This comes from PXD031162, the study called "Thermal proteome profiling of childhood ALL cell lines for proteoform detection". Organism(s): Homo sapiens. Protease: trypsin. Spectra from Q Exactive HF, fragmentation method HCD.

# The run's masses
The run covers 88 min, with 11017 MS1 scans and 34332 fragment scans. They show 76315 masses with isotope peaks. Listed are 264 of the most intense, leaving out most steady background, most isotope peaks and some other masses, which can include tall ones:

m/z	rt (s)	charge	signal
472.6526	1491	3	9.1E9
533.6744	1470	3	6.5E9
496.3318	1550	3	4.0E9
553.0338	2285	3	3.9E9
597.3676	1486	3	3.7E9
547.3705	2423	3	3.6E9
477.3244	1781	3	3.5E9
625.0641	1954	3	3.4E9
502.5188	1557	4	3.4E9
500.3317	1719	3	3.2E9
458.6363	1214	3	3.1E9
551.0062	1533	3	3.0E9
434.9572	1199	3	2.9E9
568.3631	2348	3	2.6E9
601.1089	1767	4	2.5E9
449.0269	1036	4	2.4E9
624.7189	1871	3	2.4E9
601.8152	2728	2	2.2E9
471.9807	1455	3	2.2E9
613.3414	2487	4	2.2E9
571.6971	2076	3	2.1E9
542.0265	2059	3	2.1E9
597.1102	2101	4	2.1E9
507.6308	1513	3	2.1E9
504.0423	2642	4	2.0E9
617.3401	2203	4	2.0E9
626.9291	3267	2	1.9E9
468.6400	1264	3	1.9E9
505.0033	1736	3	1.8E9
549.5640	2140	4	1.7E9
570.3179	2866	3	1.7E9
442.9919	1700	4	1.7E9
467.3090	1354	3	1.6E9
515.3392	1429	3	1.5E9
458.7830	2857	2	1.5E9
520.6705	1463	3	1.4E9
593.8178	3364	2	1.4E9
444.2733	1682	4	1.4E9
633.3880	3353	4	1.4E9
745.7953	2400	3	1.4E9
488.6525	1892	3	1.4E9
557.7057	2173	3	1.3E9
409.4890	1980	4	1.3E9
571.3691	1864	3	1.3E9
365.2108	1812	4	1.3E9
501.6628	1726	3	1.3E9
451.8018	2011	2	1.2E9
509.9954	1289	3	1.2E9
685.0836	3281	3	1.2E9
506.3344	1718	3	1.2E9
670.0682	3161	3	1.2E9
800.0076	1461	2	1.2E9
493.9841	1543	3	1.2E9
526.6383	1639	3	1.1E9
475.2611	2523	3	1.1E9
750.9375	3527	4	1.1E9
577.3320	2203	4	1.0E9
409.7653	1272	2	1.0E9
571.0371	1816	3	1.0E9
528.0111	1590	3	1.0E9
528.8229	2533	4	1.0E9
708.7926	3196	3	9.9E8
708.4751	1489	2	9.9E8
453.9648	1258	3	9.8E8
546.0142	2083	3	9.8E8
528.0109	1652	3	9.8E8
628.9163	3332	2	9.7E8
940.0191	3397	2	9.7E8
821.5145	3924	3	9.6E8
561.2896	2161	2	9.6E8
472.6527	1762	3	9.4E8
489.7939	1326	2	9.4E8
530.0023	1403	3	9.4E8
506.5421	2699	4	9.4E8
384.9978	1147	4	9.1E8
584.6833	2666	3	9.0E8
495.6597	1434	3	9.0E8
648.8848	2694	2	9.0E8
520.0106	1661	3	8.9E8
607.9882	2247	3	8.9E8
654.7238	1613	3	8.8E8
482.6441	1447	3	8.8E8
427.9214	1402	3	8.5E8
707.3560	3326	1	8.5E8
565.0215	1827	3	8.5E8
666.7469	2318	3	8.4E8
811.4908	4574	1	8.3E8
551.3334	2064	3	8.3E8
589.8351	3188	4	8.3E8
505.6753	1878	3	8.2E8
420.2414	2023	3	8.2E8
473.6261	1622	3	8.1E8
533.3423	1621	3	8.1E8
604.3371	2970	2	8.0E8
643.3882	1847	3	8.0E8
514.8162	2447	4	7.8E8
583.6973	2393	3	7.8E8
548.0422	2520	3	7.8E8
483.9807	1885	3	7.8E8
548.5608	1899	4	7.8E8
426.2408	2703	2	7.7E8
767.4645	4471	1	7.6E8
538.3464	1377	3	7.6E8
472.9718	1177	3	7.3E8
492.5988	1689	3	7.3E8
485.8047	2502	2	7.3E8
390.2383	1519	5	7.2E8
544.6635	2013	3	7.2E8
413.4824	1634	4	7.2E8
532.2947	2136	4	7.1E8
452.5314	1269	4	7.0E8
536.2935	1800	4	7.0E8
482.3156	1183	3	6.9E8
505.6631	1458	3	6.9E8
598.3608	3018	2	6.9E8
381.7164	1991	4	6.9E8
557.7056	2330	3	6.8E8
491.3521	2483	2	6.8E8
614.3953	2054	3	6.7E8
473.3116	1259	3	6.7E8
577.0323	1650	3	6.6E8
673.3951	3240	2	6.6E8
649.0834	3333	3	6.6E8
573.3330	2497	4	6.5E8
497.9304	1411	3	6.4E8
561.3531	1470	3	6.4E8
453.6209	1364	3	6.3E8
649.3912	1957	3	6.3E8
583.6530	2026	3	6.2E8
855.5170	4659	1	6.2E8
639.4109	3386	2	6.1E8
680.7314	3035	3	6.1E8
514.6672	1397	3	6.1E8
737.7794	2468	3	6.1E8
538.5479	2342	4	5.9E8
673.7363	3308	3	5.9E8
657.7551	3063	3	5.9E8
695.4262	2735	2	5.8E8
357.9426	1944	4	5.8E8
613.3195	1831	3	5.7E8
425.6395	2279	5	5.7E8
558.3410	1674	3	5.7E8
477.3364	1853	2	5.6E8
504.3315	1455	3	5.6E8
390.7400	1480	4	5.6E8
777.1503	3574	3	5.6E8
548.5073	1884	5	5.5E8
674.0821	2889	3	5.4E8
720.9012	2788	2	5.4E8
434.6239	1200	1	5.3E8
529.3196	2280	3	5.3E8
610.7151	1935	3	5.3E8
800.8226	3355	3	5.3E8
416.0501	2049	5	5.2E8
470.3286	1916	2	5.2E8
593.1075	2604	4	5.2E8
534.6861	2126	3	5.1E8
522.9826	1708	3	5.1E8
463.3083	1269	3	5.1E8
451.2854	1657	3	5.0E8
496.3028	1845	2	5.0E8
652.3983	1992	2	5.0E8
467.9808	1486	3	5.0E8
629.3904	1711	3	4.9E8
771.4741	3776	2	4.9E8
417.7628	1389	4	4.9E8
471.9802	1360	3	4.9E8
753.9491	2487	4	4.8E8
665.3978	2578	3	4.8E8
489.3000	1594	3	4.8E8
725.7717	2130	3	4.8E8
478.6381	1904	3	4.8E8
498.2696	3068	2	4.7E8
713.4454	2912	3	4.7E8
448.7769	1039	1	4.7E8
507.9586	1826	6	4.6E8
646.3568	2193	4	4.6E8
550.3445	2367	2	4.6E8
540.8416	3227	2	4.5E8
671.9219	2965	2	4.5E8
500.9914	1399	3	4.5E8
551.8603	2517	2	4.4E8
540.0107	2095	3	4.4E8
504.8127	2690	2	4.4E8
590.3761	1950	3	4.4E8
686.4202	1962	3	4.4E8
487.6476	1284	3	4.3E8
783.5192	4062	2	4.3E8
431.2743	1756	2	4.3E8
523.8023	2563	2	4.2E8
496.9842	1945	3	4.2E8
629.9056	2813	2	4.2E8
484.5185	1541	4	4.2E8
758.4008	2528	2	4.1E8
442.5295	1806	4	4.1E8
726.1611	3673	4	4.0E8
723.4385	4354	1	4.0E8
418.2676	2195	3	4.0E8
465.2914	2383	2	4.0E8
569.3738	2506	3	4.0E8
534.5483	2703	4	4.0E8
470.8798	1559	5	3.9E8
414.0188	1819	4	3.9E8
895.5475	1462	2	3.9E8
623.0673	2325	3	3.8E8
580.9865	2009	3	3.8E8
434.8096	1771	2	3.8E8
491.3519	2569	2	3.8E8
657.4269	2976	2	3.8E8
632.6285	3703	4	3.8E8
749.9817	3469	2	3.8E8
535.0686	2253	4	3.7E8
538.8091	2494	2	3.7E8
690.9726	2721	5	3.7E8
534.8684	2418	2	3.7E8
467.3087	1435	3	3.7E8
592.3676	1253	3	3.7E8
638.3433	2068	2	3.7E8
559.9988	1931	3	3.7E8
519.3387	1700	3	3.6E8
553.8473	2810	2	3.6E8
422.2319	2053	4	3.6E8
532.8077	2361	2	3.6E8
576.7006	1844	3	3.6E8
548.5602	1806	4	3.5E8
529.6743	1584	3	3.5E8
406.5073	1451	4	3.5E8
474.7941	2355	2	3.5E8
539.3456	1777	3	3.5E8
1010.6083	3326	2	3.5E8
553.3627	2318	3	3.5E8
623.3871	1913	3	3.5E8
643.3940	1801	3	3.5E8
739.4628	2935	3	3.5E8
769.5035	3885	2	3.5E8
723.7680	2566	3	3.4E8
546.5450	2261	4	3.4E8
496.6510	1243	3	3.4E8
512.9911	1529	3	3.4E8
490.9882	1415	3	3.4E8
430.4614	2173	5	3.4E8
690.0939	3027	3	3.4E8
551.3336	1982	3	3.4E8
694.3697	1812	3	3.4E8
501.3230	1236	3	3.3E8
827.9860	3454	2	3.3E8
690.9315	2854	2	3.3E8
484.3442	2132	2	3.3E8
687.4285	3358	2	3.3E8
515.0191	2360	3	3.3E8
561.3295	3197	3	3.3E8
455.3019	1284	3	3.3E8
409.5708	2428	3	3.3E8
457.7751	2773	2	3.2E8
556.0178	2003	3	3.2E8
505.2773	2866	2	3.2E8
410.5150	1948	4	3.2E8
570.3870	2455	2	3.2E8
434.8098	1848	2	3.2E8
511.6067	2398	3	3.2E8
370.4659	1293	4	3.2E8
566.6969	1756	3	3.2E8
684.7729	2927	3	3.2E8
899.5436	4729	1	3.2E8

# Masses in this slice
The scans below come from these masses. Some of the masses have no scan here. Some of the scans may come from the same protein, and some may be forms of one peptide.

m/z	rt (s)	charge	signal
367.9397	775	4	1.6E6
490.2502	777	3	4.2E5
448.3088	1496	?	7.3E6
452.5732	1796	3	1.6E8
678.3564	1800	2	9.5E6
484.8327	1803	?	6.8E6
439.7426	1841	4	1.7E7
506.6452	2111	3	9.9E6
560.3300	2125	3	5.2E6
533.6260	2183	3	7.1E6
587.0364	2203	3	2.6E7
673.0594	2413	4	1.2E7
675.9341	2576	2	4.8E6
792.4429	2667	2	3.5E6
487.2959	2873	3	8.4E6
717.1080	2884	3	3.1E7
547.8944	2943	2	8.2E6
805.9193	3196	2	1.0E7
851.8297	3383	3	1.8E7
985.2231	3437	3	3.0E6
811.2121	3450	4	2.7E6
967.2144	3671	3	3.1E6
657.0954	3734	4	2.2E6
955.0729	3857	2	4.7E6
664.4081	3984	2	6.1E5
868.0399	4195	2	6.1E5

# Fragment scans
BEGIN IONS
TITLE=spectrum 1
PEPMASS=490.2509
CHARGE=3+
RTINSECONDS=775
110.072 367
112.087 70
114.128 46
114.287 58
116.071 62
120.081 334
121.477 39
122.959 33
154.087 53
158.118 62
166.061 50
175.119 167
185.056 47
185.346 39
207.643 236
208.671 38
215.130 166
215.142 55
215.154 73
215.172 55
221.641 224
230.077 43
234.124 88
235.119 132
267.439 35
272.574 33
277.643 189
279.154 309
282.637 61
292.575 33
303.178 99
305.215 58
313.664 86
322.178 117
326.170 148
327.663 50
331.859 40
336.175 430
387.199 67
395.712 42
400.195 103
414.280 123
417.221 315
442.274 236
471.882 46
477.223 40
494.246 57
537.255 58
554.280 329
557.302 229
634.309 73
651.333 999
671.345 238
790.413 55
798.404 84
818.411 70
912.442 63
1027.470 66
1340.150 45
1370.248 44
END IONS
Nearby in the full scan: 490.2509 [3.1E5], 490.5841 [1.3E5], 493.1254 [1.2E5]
Fragment annotation: 651.333 [y(5)] | 336.175 [b(3)^2] | 110.072 [imm. H] | 120.081 [imm. F] | 554.280 [y(4)] | 417.221 [y(3)] | 279.154 [b(2)^2] | 671.345 [b(3)] | 442.274 [b(1)] | 557.302 [b(2)] | 221.641 [b(1)^2] | 277.643 [y(4)^2] | 175.119 [y(1)] | 326.170 [y(5)^2] | 235.119 [int. PH] | 414.280 [a(1)] | 400.195 [y(3)-NH3] | 303.178 [y(2)] | 798.404 [y(6)] | 634.309 [y(5)-NH3] | 818.411 [b(4)] | 112.087 [imm. R-NH3] | 1027.470 [y(8)] | 912.442 [y(7)] | 537.255 [y(4)-NH3] | 305.215 [cleaved tag] | 790.413 [a(4)] | 327.663 [b(3)-NH3^2] | 230.077 [int. DN] | 477.223 [int. PHNQ]
ID: (tmtpro)-HDNFPHNQR
Confidence: 0.99

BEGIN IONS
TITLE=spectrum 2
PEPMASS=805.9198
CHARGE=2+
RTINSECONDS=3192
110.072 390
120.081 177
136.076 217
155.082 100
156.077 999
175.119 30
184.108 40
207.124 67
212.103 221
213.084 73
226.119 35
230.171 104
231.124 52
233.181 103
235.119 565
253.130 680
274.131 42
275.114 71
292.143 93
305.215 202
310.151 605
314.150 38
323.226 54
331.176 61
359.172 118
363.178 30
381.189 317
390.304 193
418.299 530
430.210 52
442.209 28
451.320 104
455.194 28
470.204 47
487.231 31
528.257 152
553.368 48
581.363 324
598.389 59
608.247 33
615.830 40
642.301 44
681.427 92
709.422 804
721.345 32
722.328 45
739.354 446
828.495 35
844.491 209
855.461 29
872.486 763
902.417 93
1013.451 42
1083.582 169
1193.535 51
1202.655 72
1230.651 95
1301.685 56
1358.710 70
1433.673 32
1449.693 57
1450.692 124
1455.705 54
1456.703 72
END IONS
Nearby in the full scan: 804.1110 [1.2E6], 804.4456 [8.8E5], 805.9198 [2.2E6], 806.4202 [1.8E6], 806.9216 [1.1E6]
Fragment annotation: 156.077 [y(1)] | 709.422 [b(3)] | 872.486 [b(4)] | 253.130 [y(2)] | 310.151 [y(3)] | 235.119 [y(2)-H2O] | 418.299 [b(1)] | 739.354 [y(7)] | 110.072 [imm. H] | 581.363 [b(2)] | 381.189 [y(4)] | 212.103 [int. PN] | 136.076 [imm. Y] | 844.491 [a(4)] | 305.215 [cleaved tag] | 390.304 [a(1)] | 120.081 [imm. F] | 1083.582 [b(6)] | 528.257 [y(5)] | 359.172 [int. PNF] | 155.082 [int. GP] | 1230.651 [b(7)] | 292.143 [y(3)-H2O] | 902.417 [y(8)] | 681.427 [a(3)] | 1202.655 [a(7)] | 1358.710 [b(9)] | 1301.685 [b(8)] | 430.210 [int. PNFA] | 1193.535 [y(10)] | 553.368 [a(2)] | 722.328 [y(7)-NH3] | 642.301 [y(6)] | 1013.451 [y(9)-NH3] | 184.108 [int. PN-CO] | 226.119 [int. AGP] | 487.231 [int. PNFAG] | 363.178 [y(4)-H2O] | 855.461 [b(4)-NH3] | 455.194 [int. YQY]
ID: (tmtpro)-LYQYPNFAGPH
Confidence: 0.99

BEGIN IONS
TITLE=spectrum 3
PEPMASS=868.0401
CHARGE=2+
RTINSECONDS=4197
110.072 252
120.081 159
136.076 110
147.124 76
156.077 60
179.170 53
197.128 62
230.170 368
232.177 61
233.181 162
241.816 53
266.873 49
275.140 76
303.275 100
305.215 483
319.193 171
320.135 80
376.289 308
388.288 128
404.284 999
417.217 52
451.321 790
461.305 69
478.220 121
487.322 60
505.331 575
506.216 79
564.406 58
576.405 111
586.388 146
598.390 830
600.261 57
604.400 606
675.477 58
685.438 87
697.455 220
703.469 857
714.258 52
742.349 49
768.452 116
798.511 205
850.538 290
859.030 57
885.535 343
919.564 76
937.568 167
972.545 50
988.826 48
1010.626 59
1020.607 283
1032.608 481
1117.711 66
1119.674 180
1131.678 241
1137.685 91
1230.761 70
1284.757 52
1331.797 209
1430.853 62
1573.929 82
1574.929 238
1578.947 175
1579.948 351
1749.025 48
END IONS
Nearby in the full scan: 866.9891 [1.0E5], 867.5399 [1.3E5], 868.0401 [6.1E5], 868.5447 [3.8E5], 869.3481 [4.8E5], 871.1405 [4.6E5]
Fragment annotation: 404.284 [b(1)] | 703.469 [b(4)] | 598.390 [y(2)] | 451.321 [y(1)] | 604.400 [b(3)] | 505.331 [b(2)] | 305.215 [cleaved tag] | 1032.608 [y(6)] | 885.535 [y(5)] | 376.289 [a(1)] | 850.538 [b(5)] | 1020.607 [b(7)-H2O] | 1131.678 [y(7)] | 697.455 [y(3)] | 1331.797 [y(9)] | 798.511 [y(4)] | 1119.674 [b(8)-H2O] | 937.568 [b(6)] | 120.081 [imm. F] | 586.388 [b(3)-H2O] | 576.405 [a(3)] | 1137.685 [b(8)] | 919.564 [b(6)-H2O] | 487.322 [b(2)-H2O] | 675.477 [a(4)] | 859.030 [parent-H2O^2] | 1284.757 [b(9)]
ID: (tmtpro)-VTVVFSTVFK(tmtpro)
Confidence: 0.99

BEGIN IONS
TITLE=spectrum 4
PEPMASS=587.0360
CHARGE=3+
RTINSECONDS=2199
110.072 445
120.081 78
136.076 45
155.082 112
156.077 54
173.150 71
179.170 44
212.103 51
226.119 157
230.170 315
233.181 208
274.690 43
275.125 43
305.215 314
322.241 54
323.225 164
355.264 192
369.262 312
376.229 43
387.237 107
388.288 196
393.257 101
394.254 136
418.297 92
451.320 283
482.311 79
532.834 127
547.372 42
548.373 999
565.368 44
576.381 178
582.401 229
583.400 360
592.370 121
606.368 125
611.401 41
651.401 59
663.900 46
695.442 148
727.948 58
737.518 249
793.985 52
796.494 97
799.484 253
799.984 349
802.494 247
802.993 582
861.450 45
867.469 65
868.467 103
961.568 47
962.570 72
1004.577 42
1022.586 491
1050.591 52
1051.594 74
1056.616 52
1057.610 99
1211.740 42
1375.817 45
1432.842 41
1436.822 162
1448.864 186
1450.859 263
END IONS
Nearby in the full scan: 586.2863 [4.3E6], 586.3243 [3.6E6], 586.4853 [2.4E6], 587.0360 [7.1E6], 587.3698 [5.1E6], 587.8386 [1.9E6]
Fragment annotation: 548.373 [y(2)] | 1022.586 [y(6)] | 305.215 [cleaved tag] | 369.262 [b(1)^2] | 451.320 [y(1)] | 737.518 [b(1)] | 695.442 [y(3)] | 532.834 [b(4)^2] | 606.368 [b(5)^2] | 796.494 [y(4)] | 482.311 [b(3)^2] | 120.081 [imm. F] | 274.690 [y(2)^2] | 1004.577 [y(6)-H2O] | 1211.740 [b(5)]
ID: (tmtpro)-K(tmtpro)PETFPK(tmtpro)
Confidence: 0.99

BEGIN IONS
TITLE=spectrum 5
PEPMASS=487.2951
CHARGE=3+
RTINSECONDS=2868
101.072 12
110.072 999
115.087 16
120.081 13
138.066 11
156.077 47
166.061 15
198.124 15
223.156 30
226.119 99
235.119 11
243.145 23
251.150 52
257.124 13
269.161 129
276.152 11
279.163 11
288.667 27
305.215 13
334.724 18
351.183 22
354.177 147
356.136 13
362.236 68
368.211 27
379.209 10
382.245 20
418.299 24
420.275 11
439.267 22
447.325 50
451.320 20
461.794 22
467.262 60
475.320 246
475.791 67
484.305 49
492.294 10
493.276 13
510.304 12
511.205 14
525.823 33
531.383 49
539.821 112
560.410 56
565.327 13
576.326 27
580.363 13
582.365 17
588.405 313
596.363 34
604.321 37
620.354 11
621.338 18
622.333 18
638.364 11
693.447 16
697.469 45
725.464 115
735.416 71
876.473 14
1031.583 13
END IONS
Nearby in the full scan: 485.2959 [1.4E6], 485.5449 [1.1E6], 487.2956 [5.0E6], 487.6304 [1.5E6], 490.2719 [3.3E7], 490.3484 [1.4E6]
Fragment annotation: 110.072 [imm. H] | 588.405 [b(3)] | 475.320 [b(2)] | 354.177 [int. PQQ] | 269.161 [y(2)] | 725.464 [b(4)] | 539.821 [b(7)^2] | 226.119 [int. PQ] | 735.416 [y(6)] | 362.236 [b(1)] | 475.791 [b(6)^2] | 467.262 [int. PQQL] | 560.410 [a(3)] | 251.150 [y(2)-H2O] | 447.325 [a(2)] | 697.469 [a(4)] | 604.321 [int. PQQLH] | 596.363 [b(8)^2] | 368.211 [y(6)^2] | 382.245 [y(3)] | 621.338 [y(5)-NH3] | 198.124 [int. PQ-CO] | 257.124 [int. QQ] | 305.215 [cleaved tag] | 101.072 [imm. Q] | 510.304 [y(4)] | 638.364 [y(5)] | 235.119 [int. HP] | 492.294 [y(4)-H2O] | 379.209 [int. QLH]
ID: (tmtpro)-GLLHPQQLHL
Confidence: 0.99

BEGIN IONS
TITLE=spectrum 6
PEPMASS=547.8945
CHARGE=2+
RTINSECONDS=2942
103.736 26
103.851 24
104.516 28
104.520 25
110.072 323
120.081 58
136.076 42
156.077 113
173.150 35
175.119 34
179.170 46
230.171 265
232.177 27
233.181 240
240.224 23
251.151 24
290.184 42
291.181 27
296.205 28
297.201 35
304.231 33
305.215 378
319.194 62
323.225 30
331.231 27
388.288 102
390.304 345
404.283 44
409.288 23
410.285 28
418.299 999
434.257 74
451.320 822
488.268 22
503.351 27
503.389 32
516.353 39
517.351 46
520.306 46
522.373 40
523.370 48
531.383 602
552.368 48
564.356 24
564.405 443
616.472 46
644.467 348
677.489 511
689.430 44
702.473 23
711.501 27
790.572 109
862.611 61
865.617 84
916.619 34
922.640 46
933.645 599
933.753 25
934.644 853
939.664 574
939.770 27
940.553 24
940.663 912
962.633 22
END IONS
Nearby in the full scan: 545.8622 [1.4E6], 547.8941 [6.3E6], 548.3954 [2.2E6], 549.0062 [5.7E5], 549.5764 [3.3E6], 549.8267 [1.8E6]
Fragment annotation: none made
ID: unknown

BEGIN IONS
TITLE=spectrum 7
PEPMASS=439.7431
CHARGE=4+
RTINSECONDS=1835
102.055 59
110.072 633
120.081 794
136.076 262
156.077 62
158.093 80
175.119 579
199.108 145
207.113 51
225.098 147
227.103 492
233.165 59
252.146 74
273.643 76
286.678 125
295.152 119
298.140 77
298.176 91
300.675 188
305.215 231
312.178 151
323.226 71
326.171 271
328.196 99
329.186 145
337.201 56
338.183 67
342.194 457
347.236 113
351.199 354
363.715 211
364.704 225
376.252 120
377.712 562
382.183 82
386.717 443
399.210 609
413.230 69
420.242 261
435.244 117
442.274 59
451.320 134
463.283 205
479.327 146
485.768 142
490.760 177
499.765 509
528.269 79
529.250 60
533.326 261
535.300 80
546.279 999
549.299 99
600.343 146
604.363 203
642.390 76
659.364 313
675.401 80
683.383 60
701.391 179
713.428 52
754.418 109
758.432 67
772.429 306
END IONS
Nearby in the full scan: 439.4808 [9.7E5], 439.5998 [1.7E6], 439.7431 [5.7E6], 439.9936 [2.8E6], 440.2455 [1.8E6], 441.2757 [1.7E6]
Fragment annotation: 546.279 [y(4)] | 120.081 [imm. F] | 110.072 [imm. H] | 399.210 [y(3)] | 175.119 [y(1)] | 377.712 [b(5)-H2O^2] | 499.765 [b(7)^2] | 227.103 [int. PQ(deam)] | 342.194 [b(4)-H2O^2] | 386.717 [b(5)^2] | 351.199 [b(4)^2] | 659.364 [y(5)] | 772.429 [b(5)] | 326.171 [int. PQ(deam)V] | 305.215 [cleaved tag] | 463.283 [b(2)] | 300.675 [b(3)^2] | 701.391 [b(4)] | 490.760 [b(7)-H2O^2] | 312.178 [y(2)] | 225.098 [int. SH] | 600.343 [b(3)] | 199.108 [int. PQ(deam)-CO] | 376.252 [b(1)] | 295.152 [y(2)-NH3] | 435.244 [b(6)^2] | 754.418 [b(5)-H2O] | 549.299 [b(8)^2] | 382.183 [y(3)-NH3] | 158.093 [y(1)-NH3] | 528.269 [y(4)-H2O] | 298.140 [int. APQ(deam)] | 273.643 [y(4)^2] | 758.432 [y(6)] | 683.383 [b(4)-H2O] | 529.250 [y(4)-NH3]
ID: (tmtpro)-ASHTAPQ(deam)VLFSHR
Confidence: 0.98

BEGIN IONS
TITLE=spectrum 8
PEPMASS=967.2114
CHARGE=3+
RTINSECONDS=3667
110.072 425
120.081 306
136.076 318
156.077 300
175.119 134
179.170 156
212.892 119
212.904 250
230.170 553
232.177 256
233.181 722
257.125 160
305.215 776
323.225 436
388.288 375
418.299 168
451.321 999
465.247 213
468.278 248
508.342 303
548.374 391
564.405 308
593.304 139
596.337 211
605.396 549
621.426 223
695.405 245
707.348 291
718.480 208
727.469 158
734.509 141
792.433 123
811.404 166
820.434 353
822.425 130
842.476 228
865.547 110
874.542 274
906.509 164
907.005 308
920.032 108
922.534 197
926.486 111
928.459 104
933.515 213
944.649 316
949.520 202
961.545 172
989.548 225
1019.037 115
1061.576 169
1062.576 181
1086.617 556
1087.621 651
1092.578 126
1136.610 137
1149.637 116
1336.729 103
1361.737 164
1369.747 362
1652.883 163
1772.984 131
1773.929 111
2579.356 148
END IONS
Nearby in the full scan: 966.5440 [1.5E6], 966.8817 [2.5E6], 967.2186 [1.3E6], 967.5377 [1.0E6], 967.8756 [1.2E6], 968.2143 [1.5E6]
Fragment annotation: 451.321 [y(1)] | 305.215 [cleaved tag] | 1087.621 [y(13)-NH3^2] | 1086.617 [y(6)] | 820.434 [b(4)] | 136.076 [imm. Y] | 564.405 [y(2)] | 907.005 [b(10)^2 M+1] | 120.081 [imm. F] | 707.348 [b(3)] | 874.542 [y(4)] | 465.247 [b(1)] | 933.515 [b(5)] | 1062.576 [b(6) M+1] | 1061.576 [b(6)] | 906.509 [b(10)^2] | 727.469 [y(3)] | 593.304 [b(2)] | 792.433 [a(4)]
ID: (tmtpro)-C(cam)QNILQGNFK(tmtpro)PDFYLK(tmtpro) with an M+2 precursor
Confidence: 0.85
Lower-ranked matches: (tmtpro)-C(cam)QNILQGN(deam)FK(tmtpro)PDFYLK(tmtpro) with an M+1 precursor (0.10)
A deamidated peptide is hard to tell from a heavier isotope of the unmodified one.

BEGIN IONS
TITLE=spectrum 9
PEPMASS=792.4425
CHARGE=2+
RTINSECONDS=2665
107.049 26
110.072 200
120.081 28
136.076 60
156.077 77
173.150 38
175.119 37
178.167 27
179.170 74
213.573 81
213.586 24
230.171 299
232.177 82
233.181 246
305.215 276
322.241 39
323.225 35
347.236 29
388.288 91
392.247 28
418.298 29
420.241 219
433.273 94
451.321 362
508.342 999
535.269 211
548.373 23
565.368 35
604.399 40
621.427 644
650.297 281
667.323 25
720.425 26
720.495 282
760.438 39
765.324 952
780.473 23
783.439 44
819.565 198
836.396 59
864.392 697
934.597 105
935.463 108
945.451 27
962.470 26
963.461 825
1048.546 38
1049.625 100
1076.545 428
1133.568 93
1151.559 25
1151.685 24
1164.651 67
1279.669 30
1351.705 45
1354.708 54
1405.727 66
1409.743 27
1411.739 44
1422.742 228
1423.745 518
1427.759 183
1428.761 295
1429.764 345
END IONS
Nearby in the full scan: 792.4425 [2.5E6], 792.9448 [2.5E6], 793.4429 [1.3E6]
Fragment annotation: 508.342 [y(2)] | 765.324 [b(4)] | 963.461 [b(6)] | 864.392 [b(5)] | 621.427 [y(3)] | 1076.545 [b(7)] | 451.321 [y(1)] | 720.495 [y(4)] | 650.297 [b(3)] | 305.215 [cleaved tag] | 420.241 [b(1)] | 535.269 [b(2)] | 819.565 [y(5)] | 935.463 [a(6)] | 934.597 [y(6)] | 1049.625 [y(7)] | 1133.568 [b(8)] | 1164.651 [y(8)] | 836.396 [a(5)] | 783.439 [parent-H2O^2] | 604.399 [y(3)-NH3] | 1048.546 [a(7)] | 392.247 [a(1)] | 945.451 [b(6)-H2O]
ID: (tmtpro)-DDDDVVIGK(tmtpro)
Confidence: 0.99

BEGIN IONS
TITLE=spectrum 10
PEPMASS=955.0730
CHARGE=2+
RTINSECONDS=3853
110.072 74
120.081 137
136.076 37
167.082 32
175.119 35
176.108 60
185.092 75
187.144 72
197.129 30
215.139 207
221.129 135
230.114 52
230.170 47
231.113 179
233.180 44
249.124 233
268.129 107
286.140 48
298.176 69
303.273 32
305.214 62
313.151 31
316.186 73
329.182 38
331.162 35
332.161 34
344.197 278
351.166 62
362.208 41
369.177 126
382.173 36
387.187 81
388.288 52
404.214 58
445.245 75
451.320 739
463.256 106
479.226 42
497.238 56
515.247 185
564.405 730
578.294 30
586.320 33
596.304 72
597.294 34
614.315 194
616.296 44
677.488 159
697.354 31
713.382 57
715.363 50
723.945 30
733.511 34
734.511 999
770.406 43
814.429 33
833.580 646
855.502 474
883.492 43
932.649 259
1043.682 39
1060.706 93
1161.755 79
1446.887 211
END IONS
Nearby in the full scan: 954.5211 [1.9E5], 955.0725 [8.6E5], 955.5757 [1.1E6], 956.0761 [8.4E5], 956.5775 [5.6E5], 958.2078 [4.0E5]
Fragment annotation: 734.511 [y(4)] | 451.320 [y(1)] | 564.405 [y(2)] | 833.580 [y(5)] | 344.197 [b(3)-H2O] | 932.649 [y(6)] | 249.124 [b(2)] | 1446.887 [y(11)] | 215.139 [int. TI] | 614.315 [int. PSTTQV] | 515.247 [int. PSTTQ] | 231.113 [b(2)-H2O] | 677.488 [y(3)] | 120.081 [imm. F] | 221.129 [a(2)] | 268.129 [int. TPS-H2O] | 463.256 [b(4)] | 1060.706 [y(7)] | 387.187 [int. TPST] | 1161.755 [y(8)] | 445.245 [b(4)-H2O] | 185.092 [int. PS] | 316.186 [int. TIT] | 187.144 [int. TI-CO] | 298.176 [int. TIT-H2O] | 305.214 [cleaved tag] | 230.114 [int. TQ] | 286.140 [int. TPS] | 362.208 [b(3)] | 1043.682 [y(7)-NH3] | 329.182 [int. TQV] | 331.162 [int. TTQ] | 167.082 [int. PS-H2O] | 313.151 [int. TTQ-H2O] | 723.945 [y(11)^2] | 197.129 [int. TI-H2O]
ID: FTITPSTTQVVGILK(tmtpro)
Confidence: 0.99

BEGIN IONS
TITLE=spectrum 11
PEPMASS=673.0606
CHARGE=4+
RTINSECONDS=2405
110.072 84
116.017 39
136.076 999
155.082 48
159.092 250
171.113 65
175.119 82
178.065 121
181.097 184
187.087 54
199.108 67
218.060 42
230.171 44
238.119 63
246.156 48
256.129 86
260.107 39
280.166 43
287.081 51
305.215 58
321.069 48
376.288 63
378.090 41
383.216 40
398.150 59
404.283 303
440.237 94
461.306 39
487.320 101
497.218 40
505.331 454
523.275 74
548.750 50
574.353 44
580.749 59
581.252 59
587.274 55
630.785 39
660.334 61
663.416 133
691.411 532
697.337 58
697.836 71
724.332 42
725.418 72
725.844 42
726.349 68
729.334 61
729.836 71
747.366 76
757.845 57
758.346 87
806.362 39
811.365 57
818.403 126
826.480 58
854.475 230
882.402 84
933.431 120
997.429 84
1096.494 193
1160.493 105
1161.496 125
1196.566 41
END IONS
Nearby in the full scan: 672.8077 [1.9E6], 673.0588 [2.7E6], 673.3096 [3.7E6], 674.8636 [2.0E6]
Fragment annotation: 136.076 [imm. Y] | 691.411 [b(3)] | 505.331 [b(2)] | 404.283 [b(1)] | 159.092 [imm. W] | 854.475 [b(4)] | 1096.494 [y(10)-CH4SO] | 181.097 [int. PT-H2O] | 663.416 [a(3)] | 818.403 [y(8)-CH4SO] | 1161.496 [y(10) M+1] | 933.431 [y(9)-CH4SO] | 1160.493 [y(10)] | 487.320 [b(2)-H2O] | 440.237 [y(4)] | 758.346 [y(14)^2 M+1] | 256.129 [int. GPT] | 110.072 [imm. H] | 882.402 [y(8)] | 997.429 [y(9)] | 175.119 [y(1)] | 747.366 [y(7)-CH4SO] | 523.275 [y(5)-CH4SO] | 697.836 [y(13)-CH4SO^2 M+1] | 729.836 [y(13)^2 M+1] | 726.349 [y(14)-CH4SO^2 M+1] | 199.108 [int. PT] | 171.113 [int. PT-CO] | 376.288 [a(1)] | 238.119 [int. GPT-H2O] | 729.334 [y(13)^2] | 660.334 [y(6)-CH4SO] | 581.252 [y(10)^2 M+1] | 580.749 [y(10)^2] | 826.480 [a(4)] | 305.215 [cleaved tag] | 697.337 [y(13)-CH4SO^2] | 811.365 [y(7)] | 757.845 [y(14)^2] | 587.274 [y(5)] | 548.750 [y(10)-CH4SO^2] | 246.156 [y(2)] | 155.082 [int. GP] | 321.069 [int. C(cam)C(cam)] | 218.060 [int. C(cam)G] | 725.844 [y(14)-CH4SO^2] | 724.332 [y(6)] | 378.090 [int. C(cam)C(cam)G] | 383.216 [y(3)]
ID: (tmtpro)-VTWYC(cam)C(cam)GPTVYDASHM(ox)GHAR with an M+1 precursor
Confidence: 0.99

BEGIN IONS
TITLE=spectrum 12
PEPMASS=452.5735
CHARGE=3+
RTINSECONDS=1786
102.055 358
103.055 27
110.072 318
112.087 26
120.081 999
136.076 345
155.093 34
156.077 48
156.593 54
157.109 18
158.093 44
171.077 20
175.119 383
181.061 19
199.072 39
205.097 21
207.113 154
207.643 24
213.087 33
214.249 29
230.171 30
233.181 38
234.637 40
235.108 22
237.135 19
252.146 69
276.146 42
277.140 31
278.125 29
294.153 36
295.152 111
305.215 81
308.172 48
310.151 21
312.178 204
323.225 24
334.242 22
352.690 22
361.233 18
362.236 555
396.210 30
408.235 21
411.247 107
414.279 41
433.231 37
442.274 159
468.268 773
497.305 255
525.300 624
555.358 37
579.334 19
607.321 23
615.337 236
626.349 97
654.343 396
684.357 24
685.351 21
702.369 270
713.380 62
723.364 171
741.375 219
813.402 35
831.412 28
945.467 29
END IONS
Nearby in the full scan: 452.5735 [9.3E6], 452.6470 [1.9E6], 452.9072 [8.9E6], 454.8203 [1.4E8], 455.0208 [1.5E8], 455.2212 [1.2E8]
Fragment annotation: 120.081 [imm. F] | 468.268 [y(4)] | 525.300 [b(2)] | 362.236 [b(1)] | 654.343 [b(3)] | 175.119 [y(1)] | 102.055 [imm. E] | 136.076 [imm. Y] | 110.072 [imm. H] | 702.369 [y(6)] | 497.305 [a(2)] | 615.337 [y(5)] | 741.375 [b(4)] | 312.178 [y(2)] | 723.364 [b(4)-H2O] | 207.113 [int. SF-CO] | 295.152 [y(2)-NH3] | 411.247 [y(3)] | 626.349 [a(3)] | 305.215 [cleaved tag] | 713.380 [a(4)] | 156.593 [y(2)^2] | 308.172 [y(5)^2] | 158.093 [y(1)-NH3] | 234.637 [y(4)^2] | 813.402 [y(7)-H2O] | 945.467 [b(6)] | 831.412 [y(7)] | 112.087 [imm. R-NH3] | 684.357 [y(6)-H2O] | 334.242 [a(1)] | 235.108 [int. SF] | 205.097 [int. FG] | 237.135 [int. VH] | 157.109 [y(1)-H2O]
ID: (tmtpro)-GYESFGVHR
Confidence: 0.99

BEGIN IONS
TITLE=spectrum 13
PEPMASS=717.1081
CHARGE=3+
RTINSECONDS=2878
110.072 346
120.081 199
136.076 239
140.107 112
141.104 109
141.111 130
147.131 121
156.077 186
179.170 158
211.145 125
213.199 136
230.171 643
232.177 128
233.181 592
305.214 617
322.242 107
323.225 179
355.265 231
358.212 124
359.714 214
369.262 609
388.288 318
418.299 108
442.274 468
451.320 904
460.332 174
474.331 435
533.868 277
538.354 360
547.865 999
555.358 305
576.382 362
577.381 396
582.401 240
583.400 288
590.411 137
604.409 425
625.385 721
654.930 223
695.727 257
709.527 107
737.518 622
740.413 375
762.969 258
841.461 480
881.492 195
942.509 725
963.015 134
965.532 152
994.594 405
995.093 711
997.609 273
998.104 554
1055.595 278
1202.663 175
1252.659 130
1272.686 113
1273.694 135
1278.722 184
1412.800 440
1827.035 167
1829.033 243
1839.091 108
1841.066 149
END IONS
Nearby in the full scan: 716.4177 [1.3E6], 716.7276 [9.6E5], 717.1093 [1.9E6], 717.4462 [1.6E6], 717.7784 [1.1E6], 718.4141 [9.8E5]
Fragment annotation: 547.865 [b(4)^2] | 451.320 [y(1)] | 942.509 [y(6)] | 625.385 [y(3)] | 737.518 [b(1)] | 305.214 [cleaved tag] | 369.262 [b(1)^2] | 841.461 [y(5)] | 1412.800 [y(10)] | 474.331 [b(3)^2] | 604.409 [b(5)^2] | 740.413 [y(4)] | 538.354 [y(2)] | 1055.595 [y(7)] | 762.969 [b(8)^2] | 654.930 [b(6)^2] | 120.081 [imm. F] | 1202.663 [y(8)] | 211.145 [int. PL] | 358.212 [int. PLF] | 709.527 [a(1)]
ID: (tmtpro)-K(tmtpro)PLFITTDSSK(tmtpro)
Confidence: 0.99

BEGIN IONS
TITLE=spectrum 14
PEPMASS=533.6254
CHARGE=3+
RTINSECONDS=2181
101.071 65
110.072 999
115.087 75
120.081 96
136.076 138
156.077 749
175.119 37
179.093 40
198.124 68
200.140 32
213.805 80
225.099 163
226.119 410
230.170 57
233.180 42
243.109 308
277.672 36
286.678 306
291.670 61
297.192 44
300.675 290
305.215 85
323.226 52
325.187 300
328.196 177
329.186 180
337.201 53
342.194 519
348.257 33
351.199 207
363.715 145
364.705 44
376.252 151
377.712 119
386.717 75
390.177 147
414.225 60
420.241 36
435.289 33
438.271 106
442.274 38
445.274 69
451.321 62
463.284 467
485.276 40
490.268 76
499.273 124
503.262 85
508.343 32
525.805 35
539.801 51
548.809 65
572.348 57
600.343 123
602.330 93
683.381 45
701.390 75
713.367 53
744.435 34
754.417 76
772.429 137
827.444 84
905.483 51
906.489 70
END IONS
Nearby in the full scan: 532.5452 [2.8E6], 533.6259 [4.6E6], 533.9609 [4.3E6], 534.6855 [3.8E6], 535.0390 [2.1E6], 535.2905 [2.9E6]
Against scan 7, this peptide measures about 157.09 Da lighter. The peaks in common include scan 7's b(1), b(2), b(3), b(3)^2, b(4), b(4)^2, b(5) and b(5)^2.
Fragment annotation: 110.072 [imm. H] | 156.077 [y(1)] | 342.194 [b(4)-H2O^2] | 463.284 [b(2)] | 226.119 [int. PQ] | 243.109 [y(2)] | 325.187 [int. PQV] | 300.675 [b(3)^2] | 351.199 [b(4)^2] | 225.099 [y(2)-H2O] | 376.252 [b(1)] | 390.177 [y(3)] | 772.429 [b(5)] | 499.273 [b(7)^2] | 600.343 [b(3)] | 377.712 [b(5)-H2O^2] | 438.271 [int. PQVL] | 120.081 [imm. F] | 602.330 [y(5)] | 305.215 [cleaved tag] | 503.262 [y(4)] | 827.444 [y(7)] | 490.268 [b(7)-H2O^2] | 754.417 [b(5)-H2O] | 386.717 [b(5)^2] | 701.390 [b(4)] | 445.274 [b(2)-H2O] | 198.124 [int. PQ-CO] | 101.071 [imm. Q] | 548.809 [b(8)^2] | 291.670 [b(3)-H2O^2] | 414.225 [y(7)^2] | 572.348 [a(3)] | 713.367 [y(6)-NH3] | 539.801 [b(8)-H2O^2] | 683.381 [b(4)-H2O] | 744.435 [a(5)] | 348.257 [a(1)] | 435.289 [a(2)]
ID: (tmtpro)-ASHTAPQVLFSH
Confidence: 0.99

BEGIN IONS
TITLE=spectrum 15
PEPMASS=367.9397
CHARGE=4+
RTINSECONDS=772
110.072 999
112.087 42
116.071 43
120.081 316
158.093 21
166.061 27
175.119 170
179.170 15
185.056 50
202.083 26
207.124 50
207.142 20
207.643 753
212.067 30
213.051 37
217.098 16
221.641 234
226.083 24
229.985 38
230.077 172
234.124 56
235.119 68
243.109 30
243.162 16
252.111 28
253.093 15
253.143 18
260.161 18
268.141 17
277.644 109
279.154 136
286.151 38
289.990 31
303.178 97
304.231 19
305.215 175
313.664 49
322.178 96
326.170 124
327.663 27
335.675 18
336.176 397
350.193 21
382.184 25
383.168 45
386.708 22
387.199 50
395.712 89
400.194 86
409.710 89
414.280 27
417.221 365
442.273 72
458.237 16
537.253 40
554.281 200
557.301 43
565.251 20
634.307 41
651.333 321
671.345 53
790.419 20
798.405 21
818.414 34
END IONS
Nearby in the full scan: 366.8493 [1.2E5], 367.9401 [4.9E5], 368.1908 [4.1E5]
Same neutral mass as scan 1, in a different charge state and at about the same time. Shared peaks include scan 1's y(1), y(2), y(3), y(4), y(4)^2, y(5), y(5)^2 and y(6).
Fragment annotation: 110.072 [imm. H] | 336.176 [b(3)^2] | 417.221 [y(3)] | 651.333 [y(5)] | 120.081 [imm. F] | 221.641 [b(1)^2] | 554.281 [y(4)] | 305.215 [cleaved tag] | 230.077 [int. DN] | 175.119 [y(1)] | 279.154 [b(2)^2] | 326.170 [y(5)^2] | 277.644 [y(4)^2] | 303.178 [y(2)] | 409.710 [b(4)^2] | 400.194 [y(3)-NH3] | 442.273 [b(1)] | 235.119 [int. PH] | 671.345 [b(3)] | 207.124 [int. PH-CO] | 557.301 [b(2)] | 112.087 [imm. R-NH3] | 634.307 [y(5)-NH3] | 537.253 [y(4)-NH3] | 286.151 [y(2)-NH3] | 818.414 [b(4)] | 243.109 [int. NQ] | 252.111 [int. HN] | 327.663 [b(3)-NH3^2] | 414.280 [a(1)] | 202.083 [int. DN-CO] | 158.093 [y(1)-NH3] | 798.405 [y(6)] | 790.419 [a(4)] | 458.237 [b(5)^2]
ID: (tmtpro)-HDNFPHNQR
Confidence: 0.99

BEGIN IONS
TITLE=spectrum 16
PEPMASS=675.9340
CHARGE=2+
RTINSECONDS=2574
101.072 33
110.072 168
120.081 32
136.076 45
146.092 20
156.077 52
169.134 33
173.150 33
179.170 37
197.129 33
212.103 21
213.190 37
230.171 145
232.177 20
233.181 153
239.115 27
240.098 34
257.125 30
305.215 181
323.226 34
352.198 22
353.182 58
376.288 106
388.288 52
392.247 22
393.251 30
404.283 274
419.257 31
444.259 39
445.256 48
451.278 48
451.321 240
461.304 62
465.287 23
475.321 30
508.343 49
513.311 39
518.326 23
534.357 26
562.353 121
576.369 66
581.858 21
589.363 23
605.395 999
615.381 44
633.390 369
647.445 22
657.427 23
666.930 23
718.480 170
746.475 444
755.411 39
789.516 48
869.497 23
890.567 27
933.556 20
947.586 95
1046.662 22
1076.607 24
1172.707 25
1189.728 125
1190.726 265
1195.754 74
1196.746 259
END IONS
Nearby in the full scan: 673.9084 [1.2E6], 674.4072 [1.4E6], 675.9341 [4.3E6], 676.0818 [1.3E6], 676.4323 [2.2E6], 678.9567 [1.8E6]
Fragment annotation: 605.395 [y(3)] | 746.475 [b(5)] | 633.390 [b(4)] | 404.283 [b(1)] | 451.321 [y(1)] | 305.215 [cleaved tag] | 718.480 [y(4)] | 562.353 [b(3)] | 376.288 [a(1)] | 947.586 [y(7)] | 461.304 [b(2)] | 508.343 [y(2)] | 789.516 [y(5)] | 615.381 [b(4)-H2O] | 890.567 [y(6)] | 534.357 [a(3)] | 666.930 [parent-H2O^2] | 465.287 [y(7)-H2O^2]
ID: (tmtpro)-VGTALPGK(tmtpro)
Confidence: 0.99

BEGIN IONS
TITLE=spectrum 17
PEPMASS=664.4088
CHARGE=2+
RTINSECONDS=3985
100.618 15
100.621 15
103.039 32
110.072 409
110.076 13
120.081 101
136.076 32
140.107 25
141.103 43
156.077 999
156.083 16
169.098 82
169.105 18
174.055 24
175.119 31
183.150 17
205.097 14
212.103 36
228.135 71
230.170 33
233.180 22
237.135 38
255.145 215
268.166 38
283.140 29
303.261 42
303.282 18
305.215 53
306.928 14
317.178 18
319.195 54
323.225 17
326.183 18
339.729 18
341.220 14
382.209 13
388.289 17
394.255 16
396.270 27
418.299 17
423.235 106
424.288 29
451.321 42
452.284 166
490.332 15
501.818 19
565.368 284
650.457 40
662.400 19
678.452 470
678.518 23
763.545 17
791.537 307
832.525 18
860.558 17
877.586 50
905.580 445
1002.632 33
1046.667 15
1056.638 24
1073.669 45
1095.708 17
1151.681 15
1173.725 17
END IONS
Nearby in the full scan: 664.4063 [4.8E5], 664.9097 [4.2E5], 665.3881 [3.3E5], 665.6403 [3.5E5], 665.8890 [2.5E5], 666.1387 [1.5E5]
Fragment annotation: 156.077 [y(1)] | 678.452 [b(3)] | 905.580 [b(5)] | 110.072 [imm. H] | 791.537 [b(4)] | 565.368 [b(2)] | 255.145 [y(2)] | 452.284 [b(1)] | 423.235 [y(4)] | 120.081 [imm. F] | 169.098 [int. PA] | 228.135 [int. LN] | 305.215 [cleaved tag] | 877.586 [a(5)] | 1073.669 [b(7)] | 141.103 [int. PA-CO] | 650.457 [a(3)] | 237.135 [y(2)-H2O] | 268.166 [int. PAV] | 212.103 [int. NP] | 1002.632 [b(6)] | 283.140 [int. NPA] | 424.288 [a(1)] | 1056.638 [b(7)-NH3] | 326.183 [y(3)] | 763.545 [a(4)] | 341.220 [int. LLN] | 382.209 [int. NPAV]
ID: (tmtpro)-FLLLNPAVH
Confidence: 0.99

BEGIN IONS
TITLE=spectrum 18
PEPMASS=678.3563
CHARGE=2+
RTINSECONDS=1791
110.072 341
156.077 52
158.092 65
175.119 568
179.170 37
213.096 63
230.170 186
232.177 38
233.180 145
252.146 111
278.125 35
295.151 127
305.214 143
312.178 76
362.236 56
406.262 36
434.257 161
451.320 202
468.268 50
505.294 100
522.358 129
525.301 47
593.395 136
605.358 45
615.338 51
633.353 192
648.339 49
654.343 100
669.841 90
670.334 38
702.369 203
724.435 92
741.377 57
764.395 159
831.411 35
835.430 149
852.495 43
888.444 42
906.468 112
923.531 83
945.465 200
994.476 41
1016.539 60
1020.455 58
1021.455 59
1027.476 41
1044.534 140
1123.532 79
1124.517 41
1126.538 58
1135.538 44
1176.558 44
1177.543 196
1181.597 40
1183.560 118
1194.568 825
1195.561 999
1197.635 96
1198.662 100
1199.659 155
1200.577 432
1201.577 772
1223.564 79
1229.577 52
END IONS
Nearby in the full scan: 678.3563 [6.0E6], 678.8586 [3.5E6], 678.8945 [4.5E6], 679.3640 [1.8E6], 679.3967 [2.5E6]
Same neutral mass as scan 12, at another charge and at about the same time. The peaks in common include that scan's b(4), b(6), y(1), y(2), y(4), y(5), y(6) and y(7).
Fragment annotation: 175.119 [y(1)] | 110.072 [imm. H] | 702.369 [y(6)] | 945.465 [b(6)] | 305.214 [cleaved tag] | 1044.534 [b(7)] | 295.151 [y(2)-NH3] | 654.343 [b(3)] | 669.841 [parent-NH3^2] | 312.178 [y(2)] | 158.092 [y(1)-NH3] | 1016.539 [a(7)] | 741.377 [b(4)] | 362.236 [b(1)] | 615.338 [y(5)] | 468.268 [y(4)] | 525.301 [b(2)] | 888.444 [b(5)] | 994.476 [y(8)] | 1181.597 [b(8)] | 831.411 [y(7)]
ID: (tmtpro)-GYESFGVHR
Confidence: 0.99
Another precursor seems to contribute: (tmtpro)-EAQMAAK(tmtpro) [z=2] - 451.320 [y(1)] | 505.294 [b(2)] | 522.358 [y(2)] | 593.395 [y(3)] | 633.353 [b(3)] | 724.435 [y(4)] | 764.395 [b(4)] | 835.430 [b(5)] | 852.495 [y(5)] | 906.468 [b(6)] | 923.531 [y(6)]

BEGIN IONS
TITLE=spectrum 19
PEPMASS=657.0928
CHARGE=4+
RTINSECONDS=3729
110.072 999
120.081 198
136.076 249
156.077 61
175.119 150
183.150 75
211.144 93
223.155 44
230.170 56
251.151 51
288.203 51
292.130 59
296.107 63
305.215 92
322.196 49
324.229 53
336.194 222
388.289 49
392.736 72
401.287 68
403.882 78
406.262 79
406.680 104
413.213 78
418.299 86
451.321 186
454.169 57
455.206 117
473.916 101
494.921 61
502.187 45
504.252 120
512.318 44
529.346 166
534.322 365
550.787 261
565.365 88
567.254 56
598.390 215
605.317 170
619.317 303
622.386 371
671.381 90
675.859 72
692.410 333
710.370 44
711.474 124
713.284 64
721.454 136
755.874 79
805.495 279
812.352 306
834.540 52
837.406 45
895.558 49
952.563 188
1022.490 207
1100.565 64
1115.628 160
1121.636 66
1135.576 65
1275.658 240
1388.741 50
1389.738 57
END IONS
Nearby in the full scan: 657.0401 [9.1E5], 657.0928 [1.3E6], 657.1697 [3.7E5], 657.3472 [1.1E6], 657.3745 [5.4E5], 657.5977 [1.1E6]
Fragment annotation: 110.072 [imm. H] | 534.322 [b(2)] | 692.410 [y(5)] | 619.317 [b(8)^2] | 805.495 [y(6)] | 550.787 [b(7)^2] | 136.076 [imm. Y] | 1275.658 [y(9)] | 336.194 [b(3)^2] | 120.081 [imm. F] | 952.563 [y(7)] | 529.346 [y(4)] | 1115.628 [y(8)] | 175.119 [y(1)] | 504.252 [b(10)^3] | 305.215 [cleaved tag] | 671.381 [b(3)] | 406.262 [b(1)] | 755.874 [b(10)^2] | 413.213 [b(8)^3] | 392.736 [b(4)^2] | 675.859 [b(9)^2] | 401.287 [y(3)] | 1100.565 [b(7)] | 292.130 [int. YQ] | 454.169 [int. SNDH] | 1389.738 [y(10) M+1] | 251.151 [int. HL] | 288.203 [y(2)] | 1388.741 [y(10)] | 837.406 [b(11)^2] | 223.155 [int. HL-CO] | 512.318 [y(4)-NH3]
ID: (tmtpro)-TQHLSNDHIC(cam)YFLYQILR
Confidence: 0.99

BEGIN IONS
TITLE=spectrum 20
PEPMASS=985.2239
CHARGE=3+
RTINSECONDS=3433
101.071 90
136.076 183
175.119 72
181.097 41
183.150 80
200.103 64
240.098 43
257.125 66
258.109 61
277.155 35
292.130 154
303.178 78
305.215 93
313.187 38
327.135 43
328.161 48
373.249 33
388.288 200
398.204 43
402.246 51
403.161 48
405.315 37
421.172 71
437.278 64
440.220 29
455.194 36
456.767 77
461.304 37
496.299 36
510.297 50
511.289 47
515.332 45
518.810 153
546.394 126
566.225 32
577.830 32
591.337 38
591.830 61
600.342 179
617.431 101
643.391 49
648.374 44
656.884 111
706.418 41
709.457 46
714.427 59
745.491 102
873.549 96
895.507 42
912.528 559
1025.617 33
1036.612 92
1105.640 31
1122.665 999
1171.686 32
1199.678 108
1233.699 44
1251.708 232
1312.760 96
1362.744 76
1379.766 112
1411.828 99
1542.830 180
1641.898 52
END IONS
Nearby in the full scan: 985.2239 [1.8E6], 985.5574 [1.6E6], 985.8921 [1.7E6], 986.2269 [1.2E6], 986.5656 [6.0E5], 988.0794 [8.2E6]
Fragment annotation: 1122.665 [y(10)] | 912.528 [y(8)] | 1251.708 [y(11)] | 136.076 [imm. Y] | 1542.830 [y(13)] | 600.342 [b(7)^2] | 292.130 [int. QY] | 518.810 [b(6)^2] | 546.394 [b(2)] | 1379.766 [y(12)] | 656.884 [b(8)^2] | 1199.678 [b(7)] | 745.491 [b(4)] | 617.431 [b(3)] | 1411.828 [b(9)] | 873.549 [b(5)] | 1312.760 [b(8)] | 305.215 [cleaved tag] | 1036.612 [b(6)] | 101.071 [imm. Q] | 303.178 [y(2)] | 456.767 [y(8)^2] | 1362.744 [y(12)-NH3] | 175.119 [y(1)] | 421.172 [int. YQE] | 257.125 [int. QQ] | 437.278 [b(5)^2] | 200.103 [int. AQ] | 591.830 [b(7)-NH3^2] | 258.109 [int. QE] | 714.427 [y(6)] | 1641.898 [y(14)] | 402.246 [y(3)] | 510.297 [b(6)-NH3^2] | 643.391 [y(5)] | 403.161 [int. YQE-H2O] | 328.161 [int. AQQ] | 511.289 [int. PTAQL] | 515.332 [y(4)] | 648.374 [b(8)-NH3^2] | 1233.699 [y(11)-H2O] | 398.204 [int. PTAQ] | 327.135 [int. YY] | 240.098 [int. QE-H2O] | 895.507 [y(8)-NH3] | 706.418 [b(9)^2] | 591.337 [b(7)-H2O^2] | 313.187 [int. LAQ] | 405.315 [a(1)] | 455.194 [int. QYY] | 277.155 [int. YL] | 373.249 [b(4)^2] | 1025.617 [y(9)] | 1171.686 [a(7)] | 1105.640 [y(10)-NH3] | 440.220 [int. YYL]
ID: K(tmtpro)LAQQYYLVYQEPIPTAQLVQR
Confidence: 0.98

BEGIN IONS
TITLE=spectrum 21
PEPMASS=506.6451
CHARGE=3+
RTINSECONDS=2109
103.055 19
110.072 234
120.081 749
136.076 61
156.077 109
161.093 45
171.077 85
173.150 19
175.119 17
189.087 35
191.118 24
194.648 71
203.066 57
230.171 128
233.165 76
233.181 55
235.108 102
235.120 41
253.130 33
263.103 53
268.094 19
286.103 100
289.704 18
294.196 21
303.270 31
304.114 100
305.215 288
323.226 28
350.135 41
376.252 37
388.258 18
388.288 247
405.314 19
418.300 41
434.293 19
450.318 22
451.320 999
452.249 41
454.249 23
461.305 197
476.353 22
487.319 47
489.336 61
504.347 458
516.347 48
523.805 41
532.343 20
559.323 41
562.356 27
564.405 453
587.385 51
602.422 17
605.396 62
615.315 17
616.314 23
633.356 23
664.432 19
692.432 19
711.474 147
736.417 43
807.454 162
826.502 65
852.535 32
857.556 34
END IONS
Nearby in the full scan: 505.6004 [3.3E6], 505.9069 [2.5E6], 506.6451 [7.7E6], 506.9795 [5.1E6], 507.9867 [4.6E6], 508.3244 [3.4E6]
Fragment annotation: 451.320 [y(1)] | 120.081 [imm. F] | 504.347 [b(2)] | 564.405 [y(2)] | 305.215 [cleaved tag] | 807.454 [b(5)] | 711.474 [y(3)] | 235.108 [int. DF-CO] | 304.114 [int. TSD] | 286.103 [int. TSD-H2O] | 171.077 [int. TS-H2O] | 826.502 [y(4)] | 605.396 [b(3)] | 203.066 [int. SD] | 263.103 [int. DF] | 587.385 [b(3)-H2O] | 487.319 [b(2)-NH3] | 161.093 [int. TS-CO] | 736.417 [int. K(tmtpro)TSD] | 350.135 [int. SDF] | 189.087 [int. TS] | 476.353 [a(2)] | 294.196 [b(3)-H2O^2] | 692.432 [b(4)] | 434.293 [y(1)-NH3] | 664.432 [a(4)]
ID: AK(tmtpro)TSDFLK(tmtpro)
Confidence: 0.99

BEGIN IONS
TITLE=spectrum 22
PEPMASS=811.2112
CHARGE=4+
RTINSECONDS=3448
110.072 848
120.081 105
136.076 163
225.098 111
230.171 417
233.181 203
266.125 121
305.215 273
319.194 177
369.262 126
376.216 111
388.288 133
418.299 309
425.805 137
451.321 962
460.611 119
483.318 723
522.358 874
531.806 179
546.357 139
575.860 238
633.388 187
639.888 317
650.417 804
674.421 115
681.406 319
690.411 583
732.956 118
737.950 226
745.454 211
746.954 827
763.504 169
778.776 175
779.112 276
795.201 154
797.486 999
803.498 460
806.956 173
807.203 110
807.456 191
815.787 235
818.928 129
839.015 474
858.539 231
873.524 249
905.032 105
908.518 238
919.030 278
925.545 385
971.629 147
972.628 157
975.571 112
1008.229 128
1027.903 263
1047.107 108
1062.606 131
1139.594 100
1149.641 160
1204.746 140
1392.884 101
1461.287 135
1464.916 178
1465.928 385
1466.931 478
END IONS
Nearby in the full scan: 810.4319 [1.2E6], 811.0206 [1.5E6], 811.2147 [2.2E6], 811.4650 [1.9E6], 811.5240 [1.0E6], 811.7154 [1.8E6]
Fragment annotation: 797.486 [y(4)] | 451.321 [y(1)] | 522.358 [y(2)] | 110.072 [imm. H] | 746.954 [b(8)^2] | 650.417 [y(3)] | 483.318 [b(3)^2] | 690.411 [b(7)^2] | 839.015 [b(10)^2] | 803.498 [b(9)^2] | 925.545 [y(5)] | 681.406 [b(7)-H2O^2] | 639.888 [b(6)^2] | 919.030 [b(11)^2] | 305.215 [cleaved tag] | 575.860 [b(5)^2] | 908.518 [y(5)-NH3] | 815.787 [b(16)^3] | 737.950 [b(8)-H2O^2] | 807.456 [parent-NH3^4 M+2] | 633.388 [y(3)-NH3] | 531.806 [y(6)^2] | 806.956 [parent-NH3^4] | 1149.641 [y(7)] | 425.805 [b(2)^2] | 1062.606 [y(6)] | 818.928 [y(11)^2] | 369.262 [b(1)^2] | 266.125 [int. HQ] | 975.571 [b(12)^2] | 225.098 [int. SH] | 807.203 [parent-NH3^4 M+1] | 1047.107 [b(13)^2] | 120.081 [imm. F]
ID: (tmtpro)-K(tmtpro)IDGQQTIIAC(cam)IE(me)SHQFQAK(tmtpro)
Confidence: 0.90

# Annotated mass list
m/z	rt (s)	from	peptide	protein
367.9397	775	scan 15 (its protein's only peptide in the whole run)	(tmtpro)-HDNFPHNQR	TSNAX (rests on one peptide)
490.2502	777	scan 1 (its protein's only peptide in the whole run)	(tmtpro)-HDNFPHNQR	TSNAX (rests on one peptide)
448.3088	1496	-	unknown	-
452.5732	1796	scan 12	(tmtpro)-GYESFGVHR	GBE1
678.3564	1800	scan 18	(tmtpro)-GYESFGVHR	GBE1
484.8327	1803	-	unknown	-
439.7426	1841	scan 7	(tmtpro)-ASHTAPQ(deam)VLFSHR	ARPC2
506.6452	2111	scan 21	AK(tmtpro)TSDFLK(tmtpro)	ARPC2
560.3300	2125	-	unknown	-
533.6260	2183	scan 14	(tmtpro)-ASHTAPQVLFSH	ARPC2
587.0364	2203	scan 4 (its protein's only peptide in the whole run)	(tmtpro)-K(tmtpro)PETFPK(tmtpro)	TRIM5 (rests on one peptide)
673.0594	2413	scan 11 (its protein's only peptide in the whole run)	(tmtpro)-VTWYC(cam)C(cam)GPTVYDASHM(ox)GHAR with an M+1 precursor	CARS1 (rests on one peptide)
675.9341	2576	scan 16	(tmtpro)-VGTALPGK(tmtpro)	GBE1
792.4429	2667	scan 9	(tmtpro)-DDDDVVIGK(tmtpro)	ARPC2
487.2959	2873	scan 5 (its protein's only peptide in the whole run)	(tmtpro)-GLLHPQQLHL	ZC3H14 (rests on one peptide)
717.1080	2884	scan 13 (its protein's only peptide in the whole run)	(tmtpro)-K(tmtpro)PLFITTDSSK(tmtpro)	KDM3B (rests on one peptide)
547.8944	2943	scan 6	unknown	-
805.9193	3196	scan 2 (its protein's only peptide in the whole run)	(tmtpro)-LYQYPNFAGPH	EIF2A (rests on one peptide)
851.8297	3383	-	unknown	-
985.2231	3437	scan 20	K(tmtpro)LAQQYYLVYQEPIPTAQLVQR	PSMA2
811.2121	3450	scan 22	(tmtpro)-K(tmtpro)IDGQQTIIAC(cam)IE(me)SHQFQAK(tmtpro)	CAPZA2
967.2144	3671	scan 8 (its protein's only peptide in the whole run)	(tmtpro)-C(cam)QNILQGNFK(tmtpro)PDFYLK(tmtpro) with an M+2 precursor	GLYR1 (rests on one peptide)
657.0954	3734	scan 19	(tmtpro)-TQHLSNDHIC(cam)YFLYQILR	MAPK1
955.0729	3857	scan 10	FTITPSTTQVVGILK(tmtpro)	CAPZA2
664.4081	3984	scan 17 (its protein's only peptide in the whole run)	(tmtpro)-FLLLNPAVH	DDX11 (or a close relative) (rests on one peptide)
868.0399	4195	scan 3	(tmtpro)-VTVVFSTVFK(tmtpro)	ARPC2

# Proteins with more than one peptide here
- Scans 3, 7, 9, 14 and 21: 5 peptides of Actin-related protein 2/3 complex subunit 2 (ARPC2, O15144). These scans cover residues 161-179, 191-203 and 268-275 of its 300 residues.
- Scans 10 and 22: 2 peptides of F-actin-capping protein subunit alpha-2 (CAPZA2, P47755). These scans cover residues 147-166 and 179-193 of its 286 residues.
- Scans 12, 16 and 18: 2 peptides of 1,4-alpha-glucan-branching enzyme (GBE1, Q04446). These scans cover residues 72-80 and 638-645 of its 702 residues.